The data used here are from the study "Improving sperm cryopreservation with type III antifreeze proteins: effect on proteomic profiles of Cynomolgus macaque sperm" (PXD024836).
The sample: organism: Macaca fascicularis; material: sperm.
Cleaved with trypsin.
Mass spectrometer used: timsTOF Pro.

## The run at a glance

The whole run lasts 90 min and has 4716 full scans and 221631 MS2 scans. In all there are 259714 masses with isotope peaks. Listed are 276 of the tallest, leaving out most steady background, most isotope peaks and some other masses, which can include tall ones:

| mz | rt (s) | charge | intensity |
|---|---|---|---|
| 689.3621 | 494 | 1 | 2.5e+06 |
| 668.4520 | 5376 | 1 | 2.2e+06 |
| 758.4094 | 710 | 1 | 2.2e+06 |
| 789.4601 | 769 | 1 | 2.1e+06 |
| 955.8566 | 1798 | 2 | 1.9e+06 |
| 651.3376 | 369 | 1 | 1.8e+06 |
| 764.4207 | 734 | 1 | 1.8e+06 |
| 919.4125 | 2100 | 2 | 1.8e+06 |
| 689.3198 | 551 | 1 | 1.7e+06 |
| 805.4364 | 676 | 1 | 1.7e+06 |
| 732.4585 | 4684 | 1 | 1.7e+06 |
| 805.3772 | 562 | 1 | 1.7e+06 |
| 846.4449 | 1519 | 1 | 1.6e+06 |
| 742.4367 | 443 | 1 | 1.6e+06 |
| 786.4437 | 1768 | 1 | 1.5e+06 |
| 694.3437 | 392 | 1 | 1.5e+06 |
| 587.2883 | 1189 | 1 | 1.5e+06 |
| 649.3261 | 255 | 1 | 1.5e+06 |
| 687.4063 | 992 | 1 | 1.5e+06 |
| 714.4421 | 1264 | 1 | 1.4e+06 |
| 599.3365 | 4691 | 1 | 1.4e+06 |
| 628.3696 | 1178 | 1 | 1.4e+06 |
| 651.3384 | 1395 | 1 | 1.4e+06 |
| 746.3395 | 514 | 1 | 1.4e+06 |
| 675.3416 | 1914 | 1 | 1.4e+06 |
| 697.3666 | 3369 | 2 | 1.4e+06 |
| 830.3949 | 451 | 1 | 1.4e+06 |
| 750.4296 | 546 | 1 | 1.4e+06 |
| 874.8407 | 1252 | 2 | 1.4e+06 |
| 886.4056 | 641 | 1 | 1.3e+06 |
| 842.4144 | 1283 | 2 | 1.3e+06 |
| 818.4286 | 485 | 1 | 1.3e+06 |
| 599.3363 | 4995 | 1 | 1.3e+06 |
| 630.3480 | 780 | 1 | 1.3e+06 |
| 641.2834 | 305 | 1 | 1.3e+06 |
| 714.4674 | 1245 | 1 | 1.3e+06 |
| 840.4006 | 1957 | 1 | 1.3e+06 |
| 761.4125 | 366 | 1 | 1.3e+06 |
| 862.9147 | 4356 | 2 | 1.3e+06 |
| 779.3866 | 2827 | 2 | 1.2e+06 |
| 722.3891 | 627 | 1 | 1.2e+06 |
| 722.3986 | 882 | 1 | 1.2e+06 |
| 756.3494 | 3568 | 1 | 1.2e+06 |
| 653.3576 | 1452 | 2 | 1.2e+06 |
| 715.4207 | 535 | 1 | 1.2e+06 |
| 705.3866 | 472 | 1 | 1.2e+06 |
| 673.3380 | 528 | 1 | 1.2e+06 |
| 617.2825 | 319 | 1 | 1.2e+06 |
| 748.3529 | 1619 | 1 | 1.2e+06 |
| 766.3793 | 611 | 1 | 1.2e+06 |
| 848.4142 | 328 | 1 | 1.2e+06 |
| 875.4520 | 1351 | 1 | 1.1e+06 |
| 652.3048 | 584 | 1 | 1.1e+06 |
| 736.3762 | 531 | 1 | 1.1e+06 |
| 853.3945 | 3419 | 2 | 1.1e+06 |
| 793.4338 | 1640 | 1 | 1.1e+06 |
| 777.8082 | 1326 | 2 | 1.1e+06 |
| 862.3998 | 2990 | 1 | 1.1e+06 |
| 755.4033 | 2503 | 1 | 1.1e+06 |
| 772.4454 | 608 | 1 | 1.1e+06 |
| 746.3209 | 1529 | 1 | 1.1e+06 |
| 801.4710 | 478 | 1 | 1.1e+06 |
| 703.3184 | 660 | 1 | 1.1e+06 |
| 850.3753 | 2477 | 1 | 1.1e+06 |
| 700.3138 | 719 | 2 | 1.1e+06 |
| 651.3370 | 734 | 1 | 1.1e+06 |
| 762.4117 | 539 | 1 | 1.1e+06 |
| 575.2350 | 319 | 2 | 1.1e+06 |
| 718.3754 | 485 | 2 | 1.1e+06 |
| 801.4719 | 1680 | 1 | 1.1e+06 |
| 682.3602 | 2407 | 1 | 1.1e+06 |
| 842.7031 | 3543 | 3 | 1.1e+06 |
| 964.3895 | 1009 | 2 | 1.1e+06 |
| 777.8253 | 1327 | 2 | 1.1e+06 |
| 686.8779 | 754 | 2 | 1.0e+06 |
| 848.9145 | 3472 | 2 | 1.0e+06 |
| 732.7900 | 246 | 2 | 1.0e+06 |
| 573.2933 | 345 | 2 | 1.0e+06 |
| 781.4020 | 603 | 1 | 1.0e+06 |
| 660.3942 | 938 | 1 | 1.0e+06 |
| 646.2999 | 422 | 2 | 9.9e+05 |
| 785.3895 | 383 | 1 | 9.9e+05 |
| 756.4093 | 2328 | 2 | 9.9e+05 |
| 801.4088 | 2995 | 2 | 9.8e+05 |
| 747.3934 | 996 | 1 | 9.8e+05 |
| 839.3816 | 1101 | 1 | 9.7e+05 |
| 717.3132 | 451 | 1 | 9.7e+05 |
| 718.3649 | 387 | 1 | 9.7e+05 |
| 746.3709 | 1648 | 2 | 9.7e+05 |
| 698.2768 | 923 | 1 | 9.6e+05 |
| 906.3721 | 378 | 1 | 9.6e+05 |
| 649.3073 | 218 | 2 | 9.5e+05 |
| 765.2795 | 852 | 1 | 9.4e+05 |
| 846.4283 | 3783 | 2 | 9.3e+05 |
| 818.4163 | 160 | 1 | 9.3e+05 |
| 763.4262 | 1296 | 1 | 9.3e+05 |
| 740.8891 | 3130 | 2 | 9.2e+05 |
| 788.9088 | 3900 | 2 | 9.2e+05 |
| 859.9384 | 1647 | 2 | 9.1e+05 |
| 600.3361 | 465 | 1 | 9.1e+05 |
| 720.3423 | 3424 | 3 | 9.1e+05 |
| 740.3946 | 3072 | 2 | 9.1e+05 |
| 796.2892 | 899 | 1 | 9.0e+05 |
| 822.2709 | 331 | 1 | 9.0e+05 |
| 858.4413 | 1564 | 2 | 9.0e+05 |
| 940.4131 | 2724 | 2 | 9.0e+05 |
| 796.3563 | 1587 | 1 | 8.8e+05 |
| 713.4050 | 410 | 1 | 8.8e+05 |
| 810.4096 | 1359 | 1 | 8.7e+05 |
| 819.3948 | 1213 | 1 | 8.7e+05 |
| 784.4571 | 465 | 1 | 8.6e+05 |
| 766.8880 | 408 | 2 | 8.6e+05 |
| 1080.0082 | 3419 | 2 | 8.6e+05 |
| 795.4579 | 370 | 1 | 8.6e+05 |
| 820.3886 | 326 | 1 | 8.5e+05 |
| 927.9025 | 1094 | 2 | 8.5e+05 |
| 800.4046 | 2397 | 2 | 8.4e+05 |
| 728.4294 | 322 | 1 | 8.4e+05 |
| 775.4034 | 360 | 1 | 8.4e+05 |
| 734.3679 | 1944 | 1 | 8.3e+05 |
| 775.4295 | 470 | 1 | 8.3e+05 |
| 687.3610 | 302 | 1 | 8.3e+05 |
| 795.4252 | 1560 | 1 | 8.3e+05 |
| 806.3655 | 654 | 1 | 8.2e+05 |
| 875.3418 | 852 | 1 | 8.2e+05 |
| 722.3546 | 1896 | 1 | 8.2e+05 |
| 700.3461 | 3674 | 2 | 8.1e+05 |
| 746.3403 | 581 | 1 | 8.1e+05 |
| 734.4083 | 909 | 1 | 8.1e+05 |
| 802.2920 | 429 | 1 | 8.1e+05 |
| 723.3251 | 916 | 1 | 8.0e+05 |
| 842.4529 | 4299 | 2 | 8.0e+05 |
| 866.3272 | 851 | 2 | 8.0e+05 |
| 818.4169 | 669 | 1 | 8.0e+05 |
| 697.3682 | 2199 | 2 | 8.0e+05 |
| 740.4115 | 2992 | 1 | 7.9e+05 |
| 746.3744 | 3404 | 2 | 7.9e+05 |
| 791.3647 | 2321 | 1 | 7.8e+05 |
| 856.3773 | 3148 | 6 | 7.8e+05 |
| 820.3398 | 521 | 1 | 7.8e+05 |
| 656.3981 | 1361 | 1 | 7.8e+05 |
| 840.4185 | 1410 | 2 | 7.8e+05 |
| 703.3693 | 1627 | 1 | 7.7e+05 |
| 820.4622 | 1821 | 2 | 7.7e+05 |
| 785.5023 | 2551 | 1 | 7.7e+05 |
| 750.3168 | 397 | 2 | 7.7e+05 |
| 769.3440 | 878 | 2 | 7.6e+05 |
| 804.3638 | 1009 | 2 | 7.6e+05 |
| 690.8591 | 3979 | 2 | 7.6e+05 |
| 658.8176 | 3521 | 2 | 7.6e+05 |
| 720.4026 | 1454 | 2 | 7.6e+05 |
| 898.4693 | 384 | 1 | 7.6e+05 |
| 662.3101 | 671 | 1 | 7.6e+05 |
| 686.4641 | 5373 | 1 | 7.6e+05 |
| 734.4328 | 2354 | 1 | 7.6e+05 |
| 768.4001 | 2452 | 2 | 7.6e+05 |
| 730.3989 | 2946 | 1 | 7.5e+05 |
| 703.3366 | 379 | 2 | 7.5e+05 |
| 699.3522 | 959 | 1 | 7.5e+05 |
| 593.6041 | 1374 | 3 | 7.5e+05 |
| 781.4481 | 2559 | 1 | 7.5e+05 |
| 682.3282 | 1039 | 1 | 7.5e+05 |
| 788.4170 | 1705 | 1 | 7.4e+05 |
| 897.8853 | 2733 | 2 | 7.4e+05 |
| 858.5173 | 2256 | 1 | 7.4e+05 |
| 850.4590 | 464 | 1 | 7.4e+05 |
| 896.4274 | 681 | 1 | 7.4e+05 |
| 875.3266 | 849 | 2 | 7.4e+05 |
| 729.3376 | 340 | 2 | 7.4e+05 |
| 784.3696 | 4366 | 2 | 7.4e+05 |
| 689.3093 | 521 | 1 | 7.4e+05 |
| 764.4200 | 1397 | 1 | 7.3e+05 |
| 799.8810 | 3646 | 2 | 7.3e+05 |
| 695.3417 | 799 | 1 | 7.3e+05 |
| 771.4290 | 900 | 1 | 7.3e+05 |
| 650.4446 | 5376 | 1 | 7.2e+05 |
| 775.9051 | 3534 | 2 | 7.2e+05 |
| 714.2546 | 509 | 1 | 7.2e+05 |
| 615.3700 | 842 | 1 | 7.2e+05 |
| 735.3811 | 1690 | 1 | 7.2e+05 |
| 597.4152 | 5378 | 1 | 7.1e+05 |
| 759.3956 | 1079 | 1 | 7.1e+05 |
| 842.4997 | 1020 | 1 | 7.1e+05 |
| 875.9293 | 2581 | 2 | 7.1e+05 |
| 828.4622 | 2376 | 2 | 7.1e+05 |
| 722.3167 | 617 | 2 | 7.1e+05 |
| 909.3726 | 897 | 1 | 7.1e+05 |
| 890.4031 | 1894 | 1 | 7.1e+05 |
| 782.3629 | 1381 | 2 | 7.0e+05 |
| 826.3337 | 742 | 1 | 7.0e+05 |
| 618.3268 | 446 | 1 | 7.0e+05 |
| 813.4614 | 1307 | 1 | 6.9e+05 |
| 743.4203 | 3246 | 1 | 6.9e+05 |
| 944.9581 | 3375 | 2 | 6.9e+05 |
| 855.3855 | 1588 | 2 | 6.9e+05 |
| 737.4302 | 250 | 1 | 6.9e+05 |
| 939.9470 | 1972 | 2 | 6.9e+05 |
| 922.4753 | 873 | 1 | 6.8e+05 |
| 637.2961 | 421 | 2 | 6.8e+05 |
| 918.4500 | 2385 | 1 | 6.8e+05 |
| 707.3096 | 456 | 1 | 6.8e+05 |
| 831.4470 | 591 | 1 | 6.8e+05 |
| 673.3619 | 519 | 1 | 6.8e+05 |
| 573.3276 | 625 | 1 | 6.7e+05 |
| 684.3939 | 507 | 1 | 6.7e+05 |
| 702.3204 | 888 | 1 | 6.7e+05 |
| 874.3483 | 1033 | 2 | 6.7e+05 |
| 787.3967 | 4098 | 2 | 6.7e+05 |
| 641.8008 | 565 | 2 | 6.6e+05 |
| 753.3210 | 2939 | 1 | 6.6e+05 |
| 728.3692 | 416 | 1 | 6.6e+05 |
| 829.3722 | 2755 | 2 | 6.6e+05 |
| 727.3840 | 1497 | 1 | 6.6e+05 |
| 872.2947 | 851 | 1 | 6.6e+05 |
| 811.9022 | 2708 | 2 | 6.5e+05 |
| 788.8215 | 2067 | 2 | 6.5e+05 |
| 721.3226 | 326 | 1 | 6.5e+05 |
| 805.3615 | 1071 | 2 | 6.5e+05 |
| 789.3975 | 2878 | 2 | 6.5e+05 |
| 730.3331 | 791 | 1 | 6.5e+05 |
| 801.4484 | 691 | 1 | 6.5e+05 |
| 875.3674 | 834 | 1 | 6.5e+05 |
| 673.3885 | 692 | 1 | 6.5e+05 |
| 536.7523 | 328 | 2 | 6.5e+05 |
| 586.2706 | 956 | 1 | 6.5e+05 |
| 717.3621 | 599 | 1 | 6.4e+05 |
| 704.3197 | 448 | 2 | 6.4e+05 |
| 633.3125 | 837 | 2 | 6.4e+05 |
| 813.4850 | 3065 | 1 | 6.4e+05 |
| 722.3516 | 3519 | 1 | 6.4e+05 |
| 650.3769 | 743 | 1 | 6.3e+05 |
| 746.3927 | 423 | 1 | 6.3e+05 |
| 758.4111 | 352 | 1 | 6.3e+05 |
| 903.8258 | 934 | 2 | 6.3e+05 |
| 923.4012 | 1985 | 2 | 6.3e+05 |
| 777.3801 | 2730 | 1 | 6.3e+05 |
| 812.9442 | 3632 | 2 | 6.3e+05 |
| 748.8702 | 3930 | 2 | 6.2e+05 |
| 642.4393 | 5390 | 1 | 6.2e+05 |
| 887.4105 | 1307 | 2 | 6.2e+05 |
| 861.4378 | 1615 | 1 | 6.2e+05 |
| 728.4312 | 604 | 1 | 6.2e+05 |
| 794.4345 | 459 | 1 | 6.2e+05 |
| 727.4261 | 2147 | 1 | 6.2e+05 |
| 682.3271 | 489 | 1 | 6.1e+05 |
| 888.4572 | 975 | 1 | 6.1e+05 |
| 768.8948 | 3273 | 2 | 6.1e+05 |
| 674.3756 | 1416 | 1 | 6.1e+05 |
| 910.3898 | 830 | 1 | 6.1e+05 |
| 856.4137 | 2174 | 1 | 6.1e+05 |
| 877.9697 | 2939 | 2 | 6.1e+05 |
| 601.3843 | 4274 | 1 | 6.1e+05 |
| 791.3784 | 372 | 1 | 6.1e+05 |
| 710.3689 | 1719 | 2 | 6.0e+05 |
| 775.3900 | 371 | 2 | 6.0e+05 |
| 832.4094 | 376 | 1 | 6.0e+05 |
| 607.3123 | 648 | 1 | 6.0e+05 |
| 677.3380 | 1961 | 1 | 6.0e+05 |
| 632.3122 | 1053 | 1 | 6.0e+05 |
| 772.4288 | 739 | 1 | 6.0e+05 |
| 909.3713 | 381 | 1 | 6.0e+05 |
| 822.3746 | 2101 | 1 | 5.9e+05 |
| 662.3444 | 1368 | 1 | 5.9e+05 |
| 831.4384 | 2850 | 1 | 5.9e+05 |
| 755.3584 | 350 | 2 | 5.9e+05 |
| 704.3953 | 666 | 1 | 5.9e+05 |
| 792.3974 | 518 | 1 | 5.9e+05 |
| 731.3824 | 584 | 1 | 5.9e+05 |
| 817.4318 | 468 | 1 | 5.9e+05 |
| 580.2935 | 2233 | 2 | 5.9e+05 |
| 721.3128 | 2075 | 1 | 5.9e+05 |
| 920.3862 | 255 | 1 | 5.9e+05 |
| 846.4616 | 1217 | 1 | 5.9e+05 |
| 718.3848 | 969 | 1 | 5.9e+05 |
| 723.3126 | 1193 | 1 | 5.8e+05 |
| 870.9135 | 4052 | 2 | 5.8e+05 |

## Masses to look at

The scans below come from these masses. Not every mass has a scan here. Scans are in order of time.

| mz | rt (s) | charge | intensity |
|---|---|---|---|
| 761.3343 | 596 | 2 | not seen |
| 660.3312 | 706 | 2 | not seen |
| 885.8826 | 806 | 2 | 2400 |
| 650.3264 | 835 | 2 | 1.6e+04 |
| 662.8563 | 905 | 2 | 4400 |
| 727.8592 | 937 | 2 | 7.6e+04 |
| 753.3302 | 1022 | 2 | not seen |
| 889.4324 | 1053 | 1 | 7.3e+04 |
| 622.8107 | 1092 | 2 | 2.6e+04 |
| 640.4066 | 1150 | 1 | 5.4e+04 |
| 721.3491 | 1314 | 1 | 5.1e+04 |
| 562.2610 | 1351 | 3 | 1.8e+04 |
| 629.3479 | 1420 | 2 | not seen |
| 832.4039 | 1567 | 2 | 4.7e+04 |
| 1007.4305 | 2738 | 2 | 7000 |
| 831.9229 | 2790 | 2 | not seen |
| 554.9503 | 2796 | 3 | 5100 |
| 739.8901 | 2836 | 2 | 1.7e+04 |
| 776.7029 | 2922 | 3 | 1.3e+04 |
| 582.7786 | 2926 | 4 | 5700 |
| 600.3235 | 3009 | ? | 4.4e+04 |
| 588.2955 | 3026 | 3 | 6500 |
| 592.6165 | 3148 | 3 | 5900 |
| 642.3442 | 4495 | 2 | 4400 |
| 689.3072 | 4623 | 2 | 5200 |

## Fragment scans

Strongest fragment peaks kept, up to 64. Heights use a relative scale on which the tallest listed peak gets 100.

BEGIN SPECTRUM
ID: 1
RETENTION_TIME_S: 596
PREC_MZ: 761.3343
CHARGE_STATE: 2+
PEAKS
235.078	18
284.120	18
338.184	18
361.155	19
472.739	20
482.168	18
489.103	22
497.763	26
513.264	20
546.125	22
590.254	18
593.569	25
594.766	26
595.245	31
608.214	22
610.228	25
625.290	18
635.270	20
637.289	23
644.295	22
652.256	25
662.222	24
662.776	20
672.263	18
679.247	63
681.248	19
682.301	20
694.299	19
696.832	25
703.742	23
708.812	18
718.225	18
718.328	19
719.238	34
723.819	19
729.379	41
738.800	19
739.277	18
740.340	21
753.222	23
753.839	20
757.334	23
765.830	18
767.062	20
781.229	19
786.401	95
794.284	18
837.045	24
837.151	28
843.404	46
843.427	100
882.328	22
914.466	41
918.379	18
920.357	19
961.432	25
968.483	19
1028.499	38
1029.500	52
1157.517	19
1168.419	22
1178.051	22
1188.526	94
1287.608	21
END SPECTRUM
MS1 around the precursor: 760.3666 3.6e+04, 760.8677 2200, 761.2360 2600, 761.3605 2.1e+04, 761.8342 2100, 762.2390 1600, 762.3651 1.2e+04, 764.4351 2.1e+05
Peptide candidates:
#1 SM(ox)VC(cam)NAGGPTNLER: 0.99
Labelled peaks:
729.38 y6
786.40 y7
843.43 y8
914.47 y9
1028.50 y10
1188.53 y11
594.77 y11++
1287.61 y12
644.30 y12++
235.08 b2
608.21 b5
679.25 b6
513.26 y4-H2O
708.81 y13-H2O++
662.22 b6-NH3
719.24 b7-NH3

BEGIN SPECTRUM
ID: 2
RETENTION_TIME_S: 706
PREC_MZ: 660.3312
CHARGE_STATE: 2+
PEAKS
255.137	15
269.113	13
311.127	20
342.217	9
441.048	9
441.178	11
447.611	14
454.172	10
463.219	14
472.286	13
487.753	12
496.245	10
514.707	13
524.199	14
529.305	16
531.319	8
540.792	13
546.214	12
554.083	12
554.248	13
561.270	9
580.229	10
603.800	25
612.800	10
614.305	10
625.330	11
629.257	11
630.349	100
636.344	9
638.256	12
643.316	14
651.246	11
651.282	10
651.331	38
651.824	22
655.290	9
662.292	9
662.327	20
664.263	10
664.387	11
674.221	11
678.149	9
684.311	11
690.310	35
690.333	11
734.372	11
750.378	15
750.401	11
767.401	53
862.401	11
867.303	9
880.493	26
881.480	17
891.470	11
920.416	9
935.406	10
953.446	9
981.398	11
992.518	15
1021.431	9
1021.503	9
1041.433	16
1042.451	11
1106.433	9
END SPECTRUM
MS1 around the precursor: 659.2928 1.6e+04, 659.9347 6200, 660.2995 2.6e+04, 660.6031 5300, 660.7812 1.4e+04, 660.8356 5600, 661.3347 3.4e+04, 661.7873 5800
Peptide candidates:
#1 VFAENETGLSRP: 0.40
#2 another sequence or form: 0.60
Labelled peaks:
472.29 y4
529.31 y5
630.35 y6
561.27 b5
690.31 b6
651.33 parent-H2O++
651.82 parent-NH3++

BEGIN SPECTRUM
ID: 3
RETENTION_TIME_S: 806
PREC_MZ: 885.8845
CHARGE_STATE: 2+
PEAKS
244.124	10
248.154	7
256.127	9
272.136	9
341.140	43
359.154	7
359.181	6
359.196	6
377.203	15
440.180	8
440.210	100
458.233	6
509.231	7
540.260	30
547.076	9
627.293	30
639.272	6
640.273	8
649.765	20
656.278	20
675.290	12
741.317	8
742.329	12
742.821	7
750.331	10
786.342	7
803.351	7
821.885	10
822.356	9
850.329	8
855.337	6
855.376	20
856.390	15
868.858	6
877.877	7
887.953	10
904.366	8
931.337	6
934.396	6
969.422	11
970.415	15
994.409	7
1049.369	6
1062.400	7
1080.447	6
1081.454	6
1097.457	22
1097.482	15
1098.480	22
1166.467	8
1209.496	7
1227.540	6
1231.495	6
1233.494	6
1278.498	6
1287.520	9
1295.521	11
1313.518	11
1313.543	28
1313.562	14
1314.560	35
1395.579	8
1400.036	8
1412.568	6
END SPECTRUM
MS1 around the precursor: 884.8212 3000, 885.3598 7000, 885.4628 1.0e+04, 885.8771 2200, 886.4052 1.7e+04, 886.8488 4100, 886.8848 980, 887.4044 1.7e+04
Peptide candidates:
#1 (ac)-SAASVSEQNNNSYETK: 0.99
Labelled peaks:
377.20 y3
540.26 y4
627.29 y5
855.38 y7
969.42 y8
1097.48 y9
1313.56 y11
750.33 y13++
359.15 b4
458.23 b5
1231.50 b12
359.20 y3-H2O
1080.45 y9-NH3
1209.50 y10-NH3
1295.52 y11-H2O
1395.58 y12-NH3
741.32 y13-H2O++
341.14 b4-H2O
440.21 b5-H2O
656.28 b7-H2O
244.12 a3
1081.45 y9-NH3 13C

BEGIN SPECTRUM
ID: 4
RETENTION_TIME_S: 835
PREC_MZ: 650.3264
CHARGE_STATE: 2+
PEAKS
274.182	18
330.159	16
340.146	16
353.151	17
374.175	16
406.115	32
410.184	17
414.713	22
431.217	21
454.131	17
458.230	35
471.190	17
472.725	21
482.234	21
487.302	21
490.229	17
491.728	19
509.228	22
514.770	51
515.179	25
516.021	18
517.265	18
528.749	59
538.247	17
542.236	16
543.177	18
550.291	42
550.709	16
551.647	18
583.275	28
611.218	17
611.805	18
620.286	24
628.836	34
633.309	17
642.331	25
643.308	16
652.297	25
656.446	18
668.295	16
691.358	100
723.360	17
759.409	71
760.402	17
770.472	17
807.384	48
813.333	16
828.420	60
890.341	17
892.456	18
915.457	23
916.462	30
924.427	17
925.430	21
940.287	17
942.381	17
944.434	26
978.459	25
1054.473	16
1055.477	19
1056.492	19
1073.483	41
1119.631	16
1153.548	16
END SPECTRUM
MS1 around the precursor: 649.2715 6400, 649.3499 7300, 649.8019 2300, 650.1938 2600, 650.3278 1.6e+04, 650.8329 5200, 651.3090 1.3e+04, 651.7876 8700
Peptide candidates:
#1 LLEHETMAEVK: 0.90
Labelled peaks:
807.38 y7
944.43 y8
472.73 y8++
1073.48 y9
723.36 b6
925.43 b8
1054.47 b9
1153.55 b10
1055.48 y9-H2O

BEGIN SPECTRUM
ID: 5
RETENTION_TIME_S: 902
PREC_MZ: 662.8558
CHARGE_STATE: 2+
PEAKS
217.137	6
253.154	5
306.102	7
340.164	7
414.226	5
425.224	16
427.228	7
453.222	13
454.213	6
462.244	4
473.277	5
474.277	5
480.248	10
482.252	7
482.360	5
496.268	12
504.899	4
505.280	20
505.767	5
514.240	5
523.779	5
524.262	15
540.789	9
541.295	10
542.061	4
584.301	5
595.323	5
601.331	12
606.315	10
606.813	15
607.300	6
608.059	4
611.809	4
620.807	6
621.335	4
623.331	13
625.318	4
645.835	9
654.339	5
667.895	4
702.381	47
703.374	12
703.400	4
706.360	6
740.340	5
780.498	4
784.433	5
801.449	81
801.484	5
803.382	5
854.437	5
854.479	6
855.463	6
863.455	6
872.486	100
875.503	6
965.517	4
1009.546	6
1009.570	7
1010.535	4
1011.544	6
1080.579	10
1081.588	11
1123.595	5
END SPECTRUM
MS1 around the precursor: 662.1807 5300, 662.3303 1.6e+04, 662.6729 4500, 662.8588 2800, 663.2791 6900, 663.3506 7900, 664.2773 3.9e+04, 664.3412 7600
Peptide candidates:
#1 LMAHAVTQLANR: 0.99
Labelled peaks:
473.28 y4
601.33 y5
702.38 y6
801.45 y7
872.49 y8
1009.55 y9
505.28 y9++
1080.58 y10
540.79 y10++
606.32 y11++
453.22 b4
524.26 b5
623.33 b6
965.52 b9
584.30 y5-NH3
784.43 y7-NH3
854.48 y8-H2O
855.46 y8-NH3
496.27 y9-H2O++
706.36 b7-H2O
217.14 a2
654.34 parent-NH3++
427.23 internal QLAN
541.30 y10++ 13C
606.81 y11++ 13C
1081.59 y10 13C

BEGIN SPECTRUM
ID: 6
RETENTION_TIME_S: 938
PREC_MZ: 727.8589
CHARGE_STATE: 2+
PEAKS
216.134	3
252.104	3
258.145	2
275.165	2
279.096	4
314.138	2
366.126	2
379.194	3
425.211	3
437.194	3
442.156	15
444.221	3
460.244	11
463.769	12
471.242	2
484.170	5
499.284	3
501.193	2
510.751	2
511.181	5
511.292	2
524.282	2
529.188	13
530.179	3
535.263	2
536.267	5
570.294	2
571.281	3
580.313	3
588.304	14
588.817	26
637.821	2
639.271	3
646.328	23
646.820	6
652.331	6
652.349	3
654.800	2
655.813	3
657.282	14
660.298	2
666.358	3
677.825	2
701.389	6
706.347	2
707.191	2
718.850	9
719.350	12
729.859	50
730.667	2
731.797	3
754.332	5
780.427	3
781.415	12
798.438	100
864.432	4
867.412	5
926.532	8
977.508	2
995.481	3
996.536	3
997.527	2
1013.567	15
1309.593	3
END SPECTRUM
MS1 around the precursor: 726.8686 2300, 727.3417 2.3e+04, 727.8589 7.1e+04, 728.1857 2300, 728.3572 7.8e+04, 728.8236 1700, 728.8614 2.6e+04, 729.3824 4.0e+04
Peptide candidates:
#1 YDYSKPIQGQQK: 0.99
Labelled peaks:
275.17 y2
460.24 y4
588.30 y5
701.39 y6
798.44 y7
926.53 y8
463.77 y8++
1013.57 y9
588.82 y10++
646.33 y11++
279.10 b2
442.16 b3
529.19 b4
657.28 b5
754.33 b6
867.41 b7
995.48 b8
654.80 b11++
258.15 y2-NH3
571.28 y5-NH3
781.42 y7-NH3
996.54 y9-NH3
637.82 y11-NH3++
511.18 b4-H2O
639.27 b5-H2O
425.21 b7-H2O++
501.19 a4
718.85 parent-H2O++
719.35 parent-NH3++
216.13 internal SK
366.13 internal DYS
379.19 internal YSK
652.33 internal PIQGQQ

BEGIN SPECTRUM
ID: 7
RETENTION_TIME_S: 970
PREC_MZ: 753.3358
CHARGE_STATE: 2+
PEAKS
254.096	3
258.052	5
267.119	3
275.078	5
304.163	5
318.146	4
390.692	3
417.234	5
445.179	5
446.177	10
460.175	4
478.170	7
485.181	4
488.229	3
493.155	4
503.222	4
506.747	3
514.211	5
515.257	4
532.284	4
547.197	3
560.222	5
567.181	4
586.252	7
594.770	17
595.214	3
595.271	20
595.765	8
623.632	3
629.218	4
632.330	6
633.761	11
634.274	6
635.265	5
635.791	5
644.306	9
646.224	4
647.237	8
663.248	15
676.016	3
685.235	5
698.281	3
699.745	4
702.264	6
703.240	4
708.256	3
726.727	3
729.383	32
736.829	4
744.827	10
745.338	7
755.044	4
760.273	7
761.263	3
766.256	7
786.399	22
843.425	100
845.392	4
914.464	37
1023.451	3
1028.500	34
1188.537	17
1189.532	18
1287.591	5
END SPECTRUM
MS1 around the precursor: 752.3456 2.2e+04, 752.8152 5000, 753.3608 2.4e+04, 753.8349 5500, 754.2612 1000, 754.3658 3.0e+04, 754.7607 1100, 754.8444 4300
Against scan 1, this peptide measures about 16.00 Da lighter. Shared peaks include that scan's y7, y8, y9, y10, y11, y11++, y12 and y12++. Moved by the same mass: that scan's b6 to 663.25.
Peptide candidates:
#1 SMVC(cam)NAGGPTNLER: 0.99
Labelled peaks:
304.16 y2
417.23 y3
632.33 y5
729.38 y6
786.40 y7
843.43 y8
914.46 y9
1028.50 y10
1188.54 y11
594.77 y11++
1287.59 y12
644.31 y12++
318.15 b3
478.17 b4
663.25 b6
586.25 y11-NH3++
635.79 y12-NH3++
460.18 b4-H2O
646.22 b6-NH3
702.26 b7-H2O
703.24 b7-NH3
760.27 b8-NH3
744.83 parent-NH3++
275.08 internal C(cam)N
445.18 internal VC(cam)NA
595.27 y11++ 13C
1189.53 y11 13C

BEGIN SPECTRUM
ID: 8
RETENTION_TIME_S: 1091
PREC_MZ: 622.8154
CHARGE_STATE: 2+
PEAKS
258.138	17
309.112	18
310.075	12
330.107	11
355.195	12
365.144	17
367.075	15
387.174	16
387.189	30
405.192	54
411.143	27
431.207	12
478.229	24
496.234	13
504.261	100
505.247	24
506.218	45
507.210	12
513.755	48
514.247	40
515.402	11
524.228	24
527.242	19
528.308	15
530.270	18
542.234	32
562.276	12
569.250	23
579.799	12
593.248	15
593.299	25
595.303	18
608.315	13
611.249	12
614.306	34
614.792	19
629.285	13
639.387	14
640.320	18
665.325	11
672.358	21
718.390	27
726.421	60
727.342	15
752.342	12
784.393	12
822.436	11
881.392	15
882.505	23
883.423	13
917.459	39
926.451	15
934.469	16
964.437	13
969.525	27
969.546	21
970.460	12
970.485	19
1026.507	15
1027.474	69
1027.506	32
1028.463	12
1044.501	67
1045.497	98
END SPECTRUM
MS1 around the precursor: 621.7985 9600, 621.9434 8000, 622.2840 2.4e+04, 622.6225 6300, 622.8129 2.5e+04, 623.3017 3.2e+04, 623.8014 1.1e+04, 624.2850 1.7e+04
Peptide candidates:
#1 S(-h2o)LQTDTIVEEK: 0.20
#2 SLQT(-h2o)DTIVEEK: 0.10
#3 SLQTD(-h2o)TIVEEK: 0.05
#4 another sequence or form: 0.65
Labelled peaks for the leading candidate:
405.19 y3
504.26 y4
718.39 y6
934.47 y8
527.24 b5
258.14 y2-H2O
387.19 y3-H2O
1044.50 y9-H2O
1045.50 y9-NH3
579.80 y10-NH3++
611.25 b6-NH3
822.44 b8-H2O
614.31 parent-NH3++
431.21 internal TDTI

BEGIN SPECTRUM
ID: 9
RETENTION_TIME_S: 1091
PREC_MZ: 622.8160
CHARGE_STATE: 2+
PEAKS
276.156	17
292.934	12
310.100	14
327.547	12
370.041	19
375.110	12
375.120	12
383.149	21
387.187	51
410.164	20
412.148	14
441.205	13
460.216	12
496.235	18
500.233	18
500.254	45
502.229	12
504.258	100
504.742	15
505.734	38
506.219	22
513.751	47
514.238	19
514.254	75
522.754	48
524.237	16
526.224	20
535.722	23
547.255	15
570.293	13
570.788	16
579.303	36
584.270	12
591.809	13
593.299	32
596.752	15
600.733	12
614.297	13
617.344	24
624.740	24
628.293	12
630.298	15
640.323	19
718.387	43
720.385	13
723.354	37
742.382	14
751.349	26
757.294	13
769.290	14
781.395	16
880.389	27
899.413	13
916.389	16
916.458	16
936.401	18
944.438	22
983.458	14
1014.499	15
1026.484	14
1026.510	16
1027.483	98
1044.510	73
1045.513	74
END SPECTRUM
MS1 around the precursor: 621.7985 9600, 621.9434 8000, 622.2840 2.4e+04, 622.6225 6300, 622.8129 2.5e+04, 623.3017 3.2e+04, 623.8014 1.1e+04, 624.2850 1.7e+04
Peptide candidates:
#1 SLQT(-h2o)DTIVEEK: 0.50
#2 SLQTD(-h2o)TIVEEK: 0.35
Labelled peaks for the leading candidate:
276.16 y2
504.26 y4
617.34 y5
718.39 y6
916.46 y8
1044.51 y9
522.75 y9++
579.30 y10++
628.29 b6
387.19 y3-H2O
899.41 y8-NH3
1026.51 y9-H2O
1027.48 y9-NH3
513.75 y9-H2O++
514.25 y9-NH3++
570.29 y10-H2O++
570.79 y10-NH3++
723.35 b7-H2O
614.30 parent-NH3++
1045.51 y9 13C

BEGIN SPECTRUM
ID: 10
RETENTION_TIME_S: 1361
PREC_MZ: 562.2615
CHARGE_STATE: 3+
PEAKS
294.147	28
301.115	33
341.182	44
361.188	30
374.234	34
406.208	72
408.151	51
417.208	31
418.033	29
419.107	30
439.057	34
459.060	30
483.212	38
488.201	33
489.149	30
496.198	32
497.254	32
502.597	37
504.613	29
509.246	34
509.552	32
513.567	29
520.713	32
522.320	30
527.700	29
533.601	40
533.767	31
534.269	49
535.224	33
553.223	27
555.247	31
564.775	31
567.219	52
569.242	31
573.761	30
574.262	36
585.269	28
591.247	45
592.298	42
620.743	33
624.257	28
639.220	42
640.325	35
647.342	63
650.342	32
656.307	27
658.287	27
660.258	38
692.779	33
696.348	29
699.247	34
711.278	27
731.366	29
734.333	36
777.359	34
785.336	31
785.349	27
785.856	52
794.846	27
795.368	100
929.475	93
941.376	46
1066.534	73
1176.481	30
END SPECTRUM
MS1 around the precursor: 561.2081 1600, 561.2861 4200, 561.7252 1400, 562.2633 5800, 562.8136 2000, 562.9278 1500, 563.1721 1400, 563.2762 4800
Peptide candidates:
#1 PMEFNHGPQLQC(cam)VK: 0.70
#2 another sequence or form: 0.30
Labelled peaks:
406.21 y3
534.27 y4
647.34 y5
929.48 y8
1066.53 y9
533.77 y9++
785.35 y13-H2O++
785.86 y13-NH3++

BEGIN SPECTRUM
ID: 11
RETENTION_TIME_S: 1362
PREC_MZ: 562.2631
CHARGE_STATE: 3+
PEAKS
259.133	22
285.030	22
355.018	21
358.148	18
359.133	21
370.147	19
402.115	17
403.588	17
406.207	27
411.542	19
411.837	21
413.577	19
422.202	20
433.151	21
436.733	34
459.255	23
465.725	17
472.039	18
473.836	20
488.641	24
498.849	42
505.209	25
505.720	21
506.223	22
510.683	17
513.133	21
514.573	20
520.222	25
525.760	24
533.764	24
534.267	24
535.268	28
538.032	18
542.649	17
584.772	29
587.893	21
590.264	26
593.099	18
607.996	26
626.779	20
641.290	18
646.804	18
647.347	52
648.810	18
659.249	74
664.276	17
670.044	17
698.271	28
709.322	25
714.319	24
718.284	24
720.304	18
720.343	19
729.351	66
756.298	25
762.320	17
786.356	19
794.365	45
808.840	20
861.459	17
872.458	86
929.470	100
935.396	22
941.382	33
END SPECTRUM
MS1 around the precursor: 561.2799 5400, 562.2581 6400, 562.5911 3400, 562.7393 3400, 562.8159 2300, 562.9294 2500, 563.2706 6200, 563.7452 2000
Peptide candidates:
#1 PMEFNHGPQLQC(cam)VK: 0.99
Labelled peaks:
406.21 y3
534.27 y4
647.35 y5
872.46 y7
436.73 y7++
929.47 y8
533.76 y9++
794.37 y13++
505.21 b4
756.30 b6
720.30 b12++
720.34 y12-NH3++
370.15 b6-NH3++

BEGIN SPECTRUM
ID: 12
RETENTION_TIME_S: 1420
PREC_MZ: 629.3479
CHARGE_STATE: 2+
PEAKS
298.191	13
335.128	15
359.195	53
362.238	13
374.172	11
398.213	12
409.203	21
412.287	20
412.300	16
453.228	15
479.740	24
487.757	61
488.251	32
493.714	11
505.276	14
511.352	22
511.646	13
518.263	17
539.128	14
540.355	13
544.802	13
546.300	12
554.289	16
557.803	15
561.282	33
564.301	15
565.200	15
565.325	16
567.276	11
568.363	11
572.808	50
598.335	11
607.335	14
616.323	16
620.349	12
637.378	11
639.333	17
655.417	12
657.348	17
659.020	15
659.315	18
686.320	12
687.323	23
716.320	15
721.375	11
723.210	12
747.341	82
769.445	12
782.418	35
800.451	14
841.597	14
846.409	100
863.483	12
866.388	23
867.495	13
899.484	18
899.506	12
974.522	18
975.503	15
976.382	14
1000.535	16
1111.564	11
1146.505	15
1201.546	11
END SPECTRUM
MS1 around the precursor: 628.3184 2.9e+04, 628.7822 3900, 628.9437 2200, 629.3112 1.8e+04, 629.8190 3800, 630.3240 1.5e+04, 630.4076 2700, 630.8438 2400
Peptide candidates:
#1 LGIKVGETTPDK: 0.99
Labelled peaks:
359.20 y3
561.28 y5
747.34 y7
374.17 y7++
846.41 y8
974.52 y9
487.76 y9++
572.81 y11++
412.29 b4
511.35 b5
899.51 b9
564.30 y11-NH3++
620.35 parent-H2O++

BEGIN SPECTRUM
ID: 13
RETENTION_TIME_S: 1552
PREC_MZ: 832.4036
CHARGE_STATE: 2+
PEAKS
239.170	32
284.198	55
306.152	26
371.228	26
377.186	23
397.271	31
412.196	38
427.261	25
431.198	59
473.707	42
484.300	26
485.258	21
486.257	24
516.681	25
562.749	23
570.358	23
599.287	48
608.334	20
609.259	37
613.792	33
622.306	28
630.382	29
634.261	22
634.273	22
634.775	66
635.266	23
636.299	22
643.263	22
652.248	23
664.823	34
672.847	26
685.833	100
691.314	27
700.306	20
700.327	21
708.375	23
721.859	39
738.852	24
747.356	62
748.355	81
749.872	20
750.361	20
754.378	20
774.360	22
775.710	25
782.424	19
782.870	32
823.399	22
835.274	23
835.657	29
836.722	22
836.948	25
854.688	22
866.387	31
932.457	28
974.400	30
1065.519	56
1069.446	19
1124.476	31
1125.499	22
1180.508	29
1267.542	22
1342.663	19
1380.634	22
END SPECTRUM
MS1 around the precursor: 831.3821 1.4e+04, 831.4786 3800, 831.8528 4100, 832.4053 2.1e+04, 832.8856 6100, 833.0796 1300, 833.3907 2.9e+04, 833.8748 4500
Peptide candidates:
#1 VALLSGGGSGHEPAHAGF: 0.99
Labelled peaks:
431.20 y4
599.29 y6
1180.51 y13
1267.54 y14
634.27 y14++
1380.63 y15
747.36 y16++
782.87 y17++
284.20 b3
397.27 b4
1065.52 b12
685.83 b15++
749.87 b17++
823.40 parent-H2O++
306.15 internal PAH
371.23 internal LLSG

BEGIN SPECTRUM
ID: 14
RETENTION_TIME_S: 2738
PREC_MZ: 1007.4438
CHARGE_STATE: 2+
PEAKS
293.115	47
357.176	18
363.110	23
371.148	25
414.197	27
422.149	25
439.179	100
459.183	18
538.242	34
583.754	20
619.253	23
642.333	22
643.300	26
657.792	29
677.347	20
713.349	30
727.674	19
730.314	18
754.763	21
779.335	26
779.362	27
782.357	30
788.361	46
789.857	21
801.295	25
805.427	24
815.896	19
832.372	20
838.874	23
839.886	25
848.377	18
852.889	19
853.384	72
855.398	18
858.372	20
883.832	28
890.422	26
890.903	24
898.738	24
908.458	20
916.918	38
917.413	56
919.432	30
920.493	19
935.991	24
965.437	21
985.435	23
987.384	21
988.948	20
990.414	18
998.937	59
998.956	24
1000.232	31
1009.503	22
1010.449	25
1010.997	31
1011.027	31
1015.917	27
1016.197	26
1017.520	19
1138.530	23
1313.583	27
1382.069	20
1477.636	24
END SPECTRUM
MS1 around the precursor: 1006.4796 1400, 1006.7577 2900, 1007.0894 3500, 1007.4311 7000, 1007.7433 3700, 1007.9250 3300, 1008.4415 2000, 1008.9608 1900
Peptide candidates:
#1 LHLSPEQC(cam)SNFYVEQY: 0.99
Labelled peaks:
439.18 y3
538.24 y4
848.38 y6
677.35 b6
805.43 b7
965.44 b8
583.75 b10++
1313.58 b11
788.36 b13++
852.89 b14++
916.92 b15++
293.12 y2-NH3
422.15 y3-NH3
730.31 b12-NH3++
779.36 b13-H2O++
998.94 parent-NH3++
357.18 internal VEQ
917.41 b15++ 13C

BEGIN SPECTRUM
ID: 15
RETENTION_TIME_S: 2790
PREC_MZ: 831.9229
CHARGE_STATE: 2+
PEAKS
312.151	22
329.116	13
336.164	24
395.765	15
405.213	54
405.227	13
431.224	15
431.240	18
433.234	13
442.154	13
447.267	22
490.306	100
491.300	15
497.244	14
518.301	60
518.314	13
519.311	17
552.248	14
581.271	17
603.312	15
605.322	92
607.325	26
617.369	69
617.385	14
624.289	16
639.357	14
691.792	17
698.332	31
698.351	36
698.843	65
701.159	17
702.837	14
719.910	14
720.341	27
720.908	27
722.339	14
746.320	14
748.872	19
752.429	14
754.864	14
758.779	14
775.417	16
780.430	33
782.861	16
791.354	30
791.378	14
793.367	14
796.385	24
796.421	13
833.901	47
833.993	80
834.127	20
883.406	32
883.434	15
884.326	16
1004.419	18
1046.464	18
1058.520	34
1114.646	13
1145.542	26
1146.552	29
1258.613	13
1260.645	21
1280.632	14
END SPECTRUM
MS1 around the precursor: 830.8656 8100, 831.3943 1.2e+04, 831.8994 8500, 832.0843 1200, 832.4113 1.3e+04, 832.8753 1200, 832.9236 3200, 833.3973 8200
Peptide candidates:
#1 APVHIVYYDPDVFK: 0.99
Labelled peaks:
605.32 y5
720.34 y6
883.41 y7
1046.46 y8
1145.54 y9
1258.61 y10
698.35 y11++
796.42 y13++
405.23 b4
518.31 b5
617.39 b6
780.43 b7
1058.52 b9
490.31 a5
312.15 internal PDV
442.15 internal YYD
447.27 internal PVHI
1146.55 y9 13C

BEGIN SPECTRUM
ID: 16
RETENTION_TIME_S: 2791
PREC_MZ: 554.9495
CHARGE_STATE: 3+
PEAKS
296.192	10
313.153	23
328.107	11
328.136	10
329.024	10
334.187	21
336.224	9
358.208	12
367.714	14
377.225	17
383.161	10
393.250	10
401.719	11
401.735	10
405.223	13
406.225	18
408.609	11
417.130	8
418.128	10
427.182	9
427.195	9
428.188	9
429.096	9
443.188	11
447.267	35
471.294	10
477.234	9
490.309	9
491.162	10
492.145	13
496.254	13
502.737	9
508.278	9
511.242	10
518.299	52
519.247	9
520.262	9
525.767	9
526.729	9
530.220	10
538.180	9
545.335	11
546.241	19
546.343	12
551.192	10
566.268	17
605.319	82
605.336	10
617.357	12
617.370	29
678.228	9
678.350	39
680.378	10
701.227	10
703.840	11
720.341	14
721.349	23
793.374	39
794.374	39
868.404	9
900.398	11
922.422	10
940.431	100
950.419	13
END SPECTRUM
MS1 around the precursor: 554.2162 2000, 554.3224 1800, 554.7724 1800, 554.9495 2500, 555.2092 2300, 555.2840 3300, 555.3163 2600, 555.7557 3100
Same neutral mass as scan 15, at another charge and at about the same time. Recurring here: that scan's b4, b6 and y5.
Peptide candidates:
#1 APVHIVYYDPDVFK: 0.90
Labelled peaks:
393.25 y3
508.28 y4
605.34 y5
405.22 b4
518.30 b5
617.37 b6
490.31 a5

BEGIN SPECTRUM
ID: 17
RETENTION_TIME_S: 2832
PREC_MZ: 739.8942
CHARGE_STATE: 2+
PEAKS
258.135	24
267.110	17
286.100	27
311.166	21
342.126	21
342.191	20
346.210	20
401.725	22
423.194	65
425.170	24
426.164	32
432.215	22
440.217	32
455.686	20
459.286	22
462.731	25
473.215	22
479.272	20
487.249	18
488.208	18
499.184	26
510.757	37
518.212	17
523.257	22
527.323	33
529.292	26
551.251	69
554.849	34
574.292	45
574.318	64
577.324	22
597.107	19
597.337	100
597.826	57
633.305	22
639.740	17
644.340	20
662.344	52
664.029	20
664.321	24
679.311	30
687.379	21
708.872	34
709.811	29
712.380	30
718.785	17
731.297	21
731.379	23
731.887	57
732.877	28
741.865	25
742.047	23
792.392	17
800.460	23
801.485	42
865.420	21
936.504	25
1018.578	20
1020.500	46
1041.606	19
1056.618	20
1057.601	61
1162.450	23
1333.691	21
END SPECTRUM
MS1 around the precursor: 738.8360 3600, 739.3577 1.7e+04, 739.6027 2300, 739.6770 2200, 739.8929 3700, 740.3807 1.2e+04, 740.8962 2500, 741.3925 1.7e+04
Peptide candidates:
#1 GVEHQQLLDLAQK: 0.99
Labelled peaks:
346.21 y3
459.29 y4
574.32 y5
1056.62 y9
597.34 y10++
423.19 b4
551.25 b5
679.31 b6
792.39 b7
1020.50 b9
510.76 b9++
523.26 a5
731.38 parent-NH3++

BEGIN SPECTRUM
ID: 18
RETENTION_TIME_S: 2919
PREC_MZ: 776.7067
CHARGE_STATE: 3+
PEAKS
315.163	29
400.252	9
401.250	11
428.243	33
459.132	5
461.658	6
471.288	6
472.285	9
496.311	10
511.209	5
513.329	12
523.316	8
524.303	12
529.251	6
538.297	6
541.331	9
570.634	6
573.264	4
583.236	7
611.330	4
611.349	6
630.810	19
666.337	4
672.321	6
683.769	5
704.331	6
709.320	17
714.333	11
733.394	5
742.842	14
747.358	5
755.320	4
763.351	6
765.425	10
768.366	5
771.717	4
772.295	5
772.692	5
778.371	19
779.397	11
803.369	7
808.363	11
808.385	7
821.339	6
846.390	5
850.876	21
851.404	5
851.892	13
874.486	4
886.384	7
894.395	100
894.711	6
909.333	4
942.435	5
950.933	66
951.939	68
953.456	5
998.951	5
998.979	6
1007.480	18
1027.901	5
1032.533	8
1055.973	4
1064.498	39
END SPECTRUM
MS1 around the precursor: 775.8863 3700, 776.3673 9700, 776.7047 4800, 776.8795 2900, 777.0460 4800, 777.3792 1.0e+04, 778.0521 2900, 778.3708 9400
Peptide candidates:
#1 SLNLLSSEGGSHEHDINFLMK: 0.90
Labelled peaks:
538.30 y4
765.43 y6
714.33 y12++
742.84 y13++
850.88 y15++
894.40 y16++
950.93 y17++
1007.48 y18++
1064.50 y19++
315.16 b3
428.24 b4
541.33 b5
942.44 y17-NH3++
1055.97 y19-NH3++
523.32 b5-H2O
524.30 b5-NH3
611.33 b6-NH3
400.25 a4

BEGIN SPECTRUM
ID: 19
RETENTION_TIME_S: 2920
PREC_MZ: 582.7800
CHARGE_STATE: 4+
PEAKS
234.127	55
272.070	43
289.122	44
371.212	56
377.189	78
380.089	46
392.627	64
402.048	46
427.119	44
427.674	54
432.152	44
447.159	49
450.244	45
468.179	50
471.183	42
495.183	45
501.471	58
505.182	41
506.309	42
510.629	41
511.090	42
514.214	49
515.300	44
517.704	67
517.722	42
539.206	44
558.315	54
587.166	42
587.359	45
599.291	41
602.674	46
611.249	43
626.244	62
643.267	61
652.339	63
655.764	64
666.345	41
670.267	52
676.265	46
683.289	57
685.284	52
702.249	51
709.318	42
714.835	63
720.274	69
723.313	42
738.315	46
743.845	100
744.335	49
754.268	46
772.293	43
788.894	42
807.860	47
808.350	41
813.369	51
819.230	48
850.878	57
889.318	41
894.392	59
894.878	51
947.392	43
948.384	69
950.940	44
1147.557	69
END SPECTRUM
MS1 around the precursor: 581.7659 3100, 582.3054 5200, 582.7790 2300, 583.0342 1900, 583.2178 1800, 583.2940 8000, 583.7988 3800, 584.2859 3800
Peptide candidates:
#1 SLNLLSSEGGSHEHDINFLMK: 0.40
#2 another sequence or form: 0.60
Labelled peaks:
652.34 y5
850.88 y15++
894.39 y16++
950.94 y17++

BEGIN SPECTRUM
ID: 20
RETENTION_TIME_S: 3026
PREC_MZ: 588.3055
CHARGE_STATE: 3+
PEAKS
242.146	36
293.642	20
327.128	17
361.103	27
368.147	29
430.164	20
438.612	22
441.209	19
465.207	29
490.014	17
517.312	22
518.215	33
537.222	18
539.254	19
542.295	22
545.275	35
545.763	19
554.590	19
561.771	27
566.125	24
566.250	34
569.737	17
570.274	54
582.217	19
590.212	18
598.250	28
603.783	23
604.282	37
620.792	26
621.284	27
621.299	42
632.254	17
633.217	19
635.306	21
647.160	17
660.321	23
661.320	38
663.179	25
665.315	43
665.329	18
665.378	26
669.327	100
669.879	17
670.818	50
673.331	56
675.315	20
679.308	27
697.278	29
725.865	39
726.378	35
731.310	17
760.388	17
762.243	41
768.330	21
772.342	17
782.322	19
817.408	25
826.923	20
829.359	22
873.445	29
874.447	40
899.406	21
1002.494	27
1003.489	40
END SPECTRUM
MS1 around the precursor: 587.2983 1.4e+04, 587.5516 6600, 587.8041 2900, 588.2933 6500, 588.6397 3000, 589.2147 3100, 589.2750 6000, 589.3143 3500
Peptide candidates:
#1 IQAIPTHETVMTFFK: 0.99
Labelled peaks:
542.30 y4
673.33 y5
873.45 y7
1002.49 y8
570.27 y9++
620.79 y10++
669.33 y11++
725.87 y12++
242.15 b2
561.77 y9-NH3++
660.32 y11-H2O++
465.21 internal PTHE
566.25 internal PTHET
665.32 internal PTHETV

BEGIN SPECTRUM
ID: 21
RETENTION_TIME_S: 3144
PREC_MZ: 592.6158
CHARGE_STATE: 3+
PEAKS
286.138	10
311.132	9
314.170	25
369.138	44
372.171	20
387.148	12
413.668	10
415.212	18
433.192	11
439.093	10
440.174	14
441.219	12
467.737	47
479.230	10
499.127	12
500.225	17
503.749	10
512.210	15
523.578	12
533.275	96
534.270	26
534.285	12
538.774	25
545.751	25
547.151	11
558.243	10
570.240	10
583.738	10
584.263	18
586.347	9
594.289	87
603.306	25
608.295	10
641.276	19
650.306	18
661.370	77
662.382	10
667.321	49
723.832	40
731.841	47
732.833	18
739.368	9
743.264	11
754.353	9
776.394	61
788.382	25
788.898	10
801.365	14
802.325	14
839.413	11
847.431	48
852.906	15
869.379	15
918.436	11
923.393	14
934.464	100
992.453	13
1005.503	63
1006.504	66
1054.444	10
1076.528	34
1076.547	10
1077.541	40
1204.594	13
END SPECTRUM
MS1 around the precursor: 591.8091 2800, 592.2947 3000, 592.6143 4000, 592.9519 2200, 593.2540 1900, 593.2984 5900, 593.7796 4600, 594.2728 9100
Peptide candidates:
#1 AELEEQAASADKPNFR: 0.99
Labelled peaks:
533.28 y4
661.37 y5
776.39 y6
847.43 y7
934.46 y8
467.74 y8++
1005.50 y9
1076.55 y10
538.77 y10++
1204.59 y11
667.32 y12++
731.84 y13++
788.38 y14++
852.91 y15++
314.17 b3
801.37 b15++
415.21 y7-H2O++
594.29 y11-NH3++
369.14 internal EEQ-H2O
372.17 internal ELE
387.15 internal EEQ
1006.50 y9 13C

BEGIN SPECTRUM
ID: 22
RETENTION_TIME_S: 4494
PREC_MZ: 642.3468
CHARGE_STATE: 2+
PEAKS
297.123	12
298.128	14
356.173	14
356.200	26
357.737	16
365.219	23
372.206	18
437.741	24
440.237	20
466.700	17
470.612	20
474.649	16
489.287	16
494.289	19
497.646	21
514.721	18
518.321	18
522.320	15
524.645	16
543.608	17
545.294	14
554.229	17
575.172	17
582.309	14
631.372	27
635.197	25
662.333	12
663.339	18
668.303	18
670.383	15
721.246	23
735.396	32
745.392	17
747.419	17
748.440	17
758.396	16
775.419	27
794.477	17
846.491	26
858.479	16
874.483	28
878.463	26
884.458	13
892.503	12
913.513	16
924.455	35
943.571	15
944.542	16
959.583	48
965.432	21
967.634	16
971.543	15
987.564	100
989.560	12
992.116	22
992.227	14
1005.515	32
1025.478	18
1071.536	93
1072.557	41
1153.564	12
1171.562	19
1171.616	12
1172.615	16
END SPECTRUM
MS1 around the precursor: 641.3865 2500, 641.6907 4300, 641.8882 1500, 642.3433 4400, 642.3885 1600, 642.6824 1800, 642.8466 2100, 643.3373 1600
Peptide candidates:
#1 LVFNRPFLMF: 0.20
#2 IVFNRPFLMF: 0.20
#3 another sequence or form: 0.60
Labelled peaks for the leading candidate:
297.12 y2
924.46 y7
1071.54 y8
874.48 b7
437.74 b7++
987.56 b8
494.29 b8++
1153.56 y9-NH3
846.49 a7

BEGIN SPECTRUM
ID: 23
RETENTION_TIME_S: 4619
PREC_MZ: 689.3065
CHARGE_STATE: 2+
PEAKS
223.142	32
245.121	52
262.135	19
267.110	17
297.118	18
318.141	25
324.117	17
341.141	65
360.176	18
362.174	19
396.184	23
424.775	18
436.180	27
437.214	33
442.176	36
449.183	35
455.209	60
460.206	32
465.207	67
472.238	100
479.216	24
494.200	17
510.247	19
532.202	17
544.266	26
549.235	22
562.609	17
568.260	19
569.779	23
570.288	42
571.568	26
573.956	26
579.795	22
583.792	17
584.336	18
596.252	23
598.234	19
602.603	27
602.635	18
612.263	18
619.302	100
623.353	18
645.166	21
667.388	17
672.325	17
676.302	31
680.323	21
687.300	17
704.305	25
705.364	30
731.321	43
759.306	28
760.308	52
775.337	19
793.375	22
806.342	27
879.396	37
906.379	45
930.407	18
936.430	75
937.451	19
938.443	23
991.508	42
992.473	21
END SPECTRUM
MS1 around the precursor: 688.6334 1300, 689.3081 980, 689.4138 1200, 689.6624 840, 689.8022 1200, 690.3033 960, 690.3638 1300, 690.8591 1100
Peptide candidates:
#1 MYFPGYFPNEL: 0.65
#2 another sequence or form: 0.35
Labelled peaks:
472.24 y4
619.30 y5
936.43 y8
442.18 b3
596.25 b5
759.31 b6
906.38 b7
455.21 y4-NH3
267.11 a2
731.32 a6
318.14 internal PGY
341.14 internal PNE
465.21 internal YFPG
676.30 internal PGYFPN

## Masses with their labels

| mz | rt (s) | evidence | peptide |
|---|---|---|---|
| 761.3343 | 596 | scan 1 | SM(ox)VC(cam)NAGGPTNLER |
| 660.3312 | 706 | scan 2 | VFAENETGLSRP (only a guess) |
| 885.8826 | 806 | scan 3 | (ac)-SAASVSEQNNNSYETK |
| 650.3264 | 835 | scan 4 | LLEHETMAEVK |
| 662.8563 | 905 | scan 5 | LMAHAVTQLANR |
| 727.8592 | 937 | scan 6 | YDYSKPIQGQQK |
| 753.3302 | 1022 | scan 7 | SMVC(cam)NAGGPTNLER |
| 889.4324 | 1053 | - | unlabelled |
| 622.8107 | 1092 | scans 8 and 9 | SLQT(-h2o)DTIVEEK (site uncertain) |
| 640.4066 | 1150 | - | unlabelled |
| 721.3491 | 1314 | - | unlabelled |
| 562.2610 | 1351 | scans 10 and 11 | PMEFNHGPQLQC(cam)VK |
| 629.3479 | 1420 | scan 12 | LGIKVGETTPDK |
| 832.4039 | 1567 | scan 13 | VALLSGGGSGHEPAHAGF |
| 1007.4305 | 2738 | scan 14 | LHLSPEQC(cam)SNFYVEQY |
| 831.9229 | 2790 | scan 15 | APVHIVYYDPDVFK |
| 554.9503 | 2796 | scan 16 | APVHIVYYDPDVFK |
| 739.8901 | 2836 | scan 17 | GVEHQQLLDLAQK |
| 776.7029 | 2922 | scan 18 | SLNLLSSEGGSHEHDINFLMK |
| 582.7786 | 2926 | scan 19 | SLNLLSSEGGSHEHDINFLMK (only a guess) |
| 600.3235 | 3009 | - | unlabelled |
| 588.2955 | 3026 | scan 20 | IQAIPTHETVMTFFK |
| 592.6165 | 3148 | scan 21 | AELEEQAASADKPNFR |
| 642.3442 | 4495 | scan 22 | LVFNRPFLMF (only a guess) |
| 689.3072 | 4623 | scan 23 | MYFPGYFPNEL (uncertain) |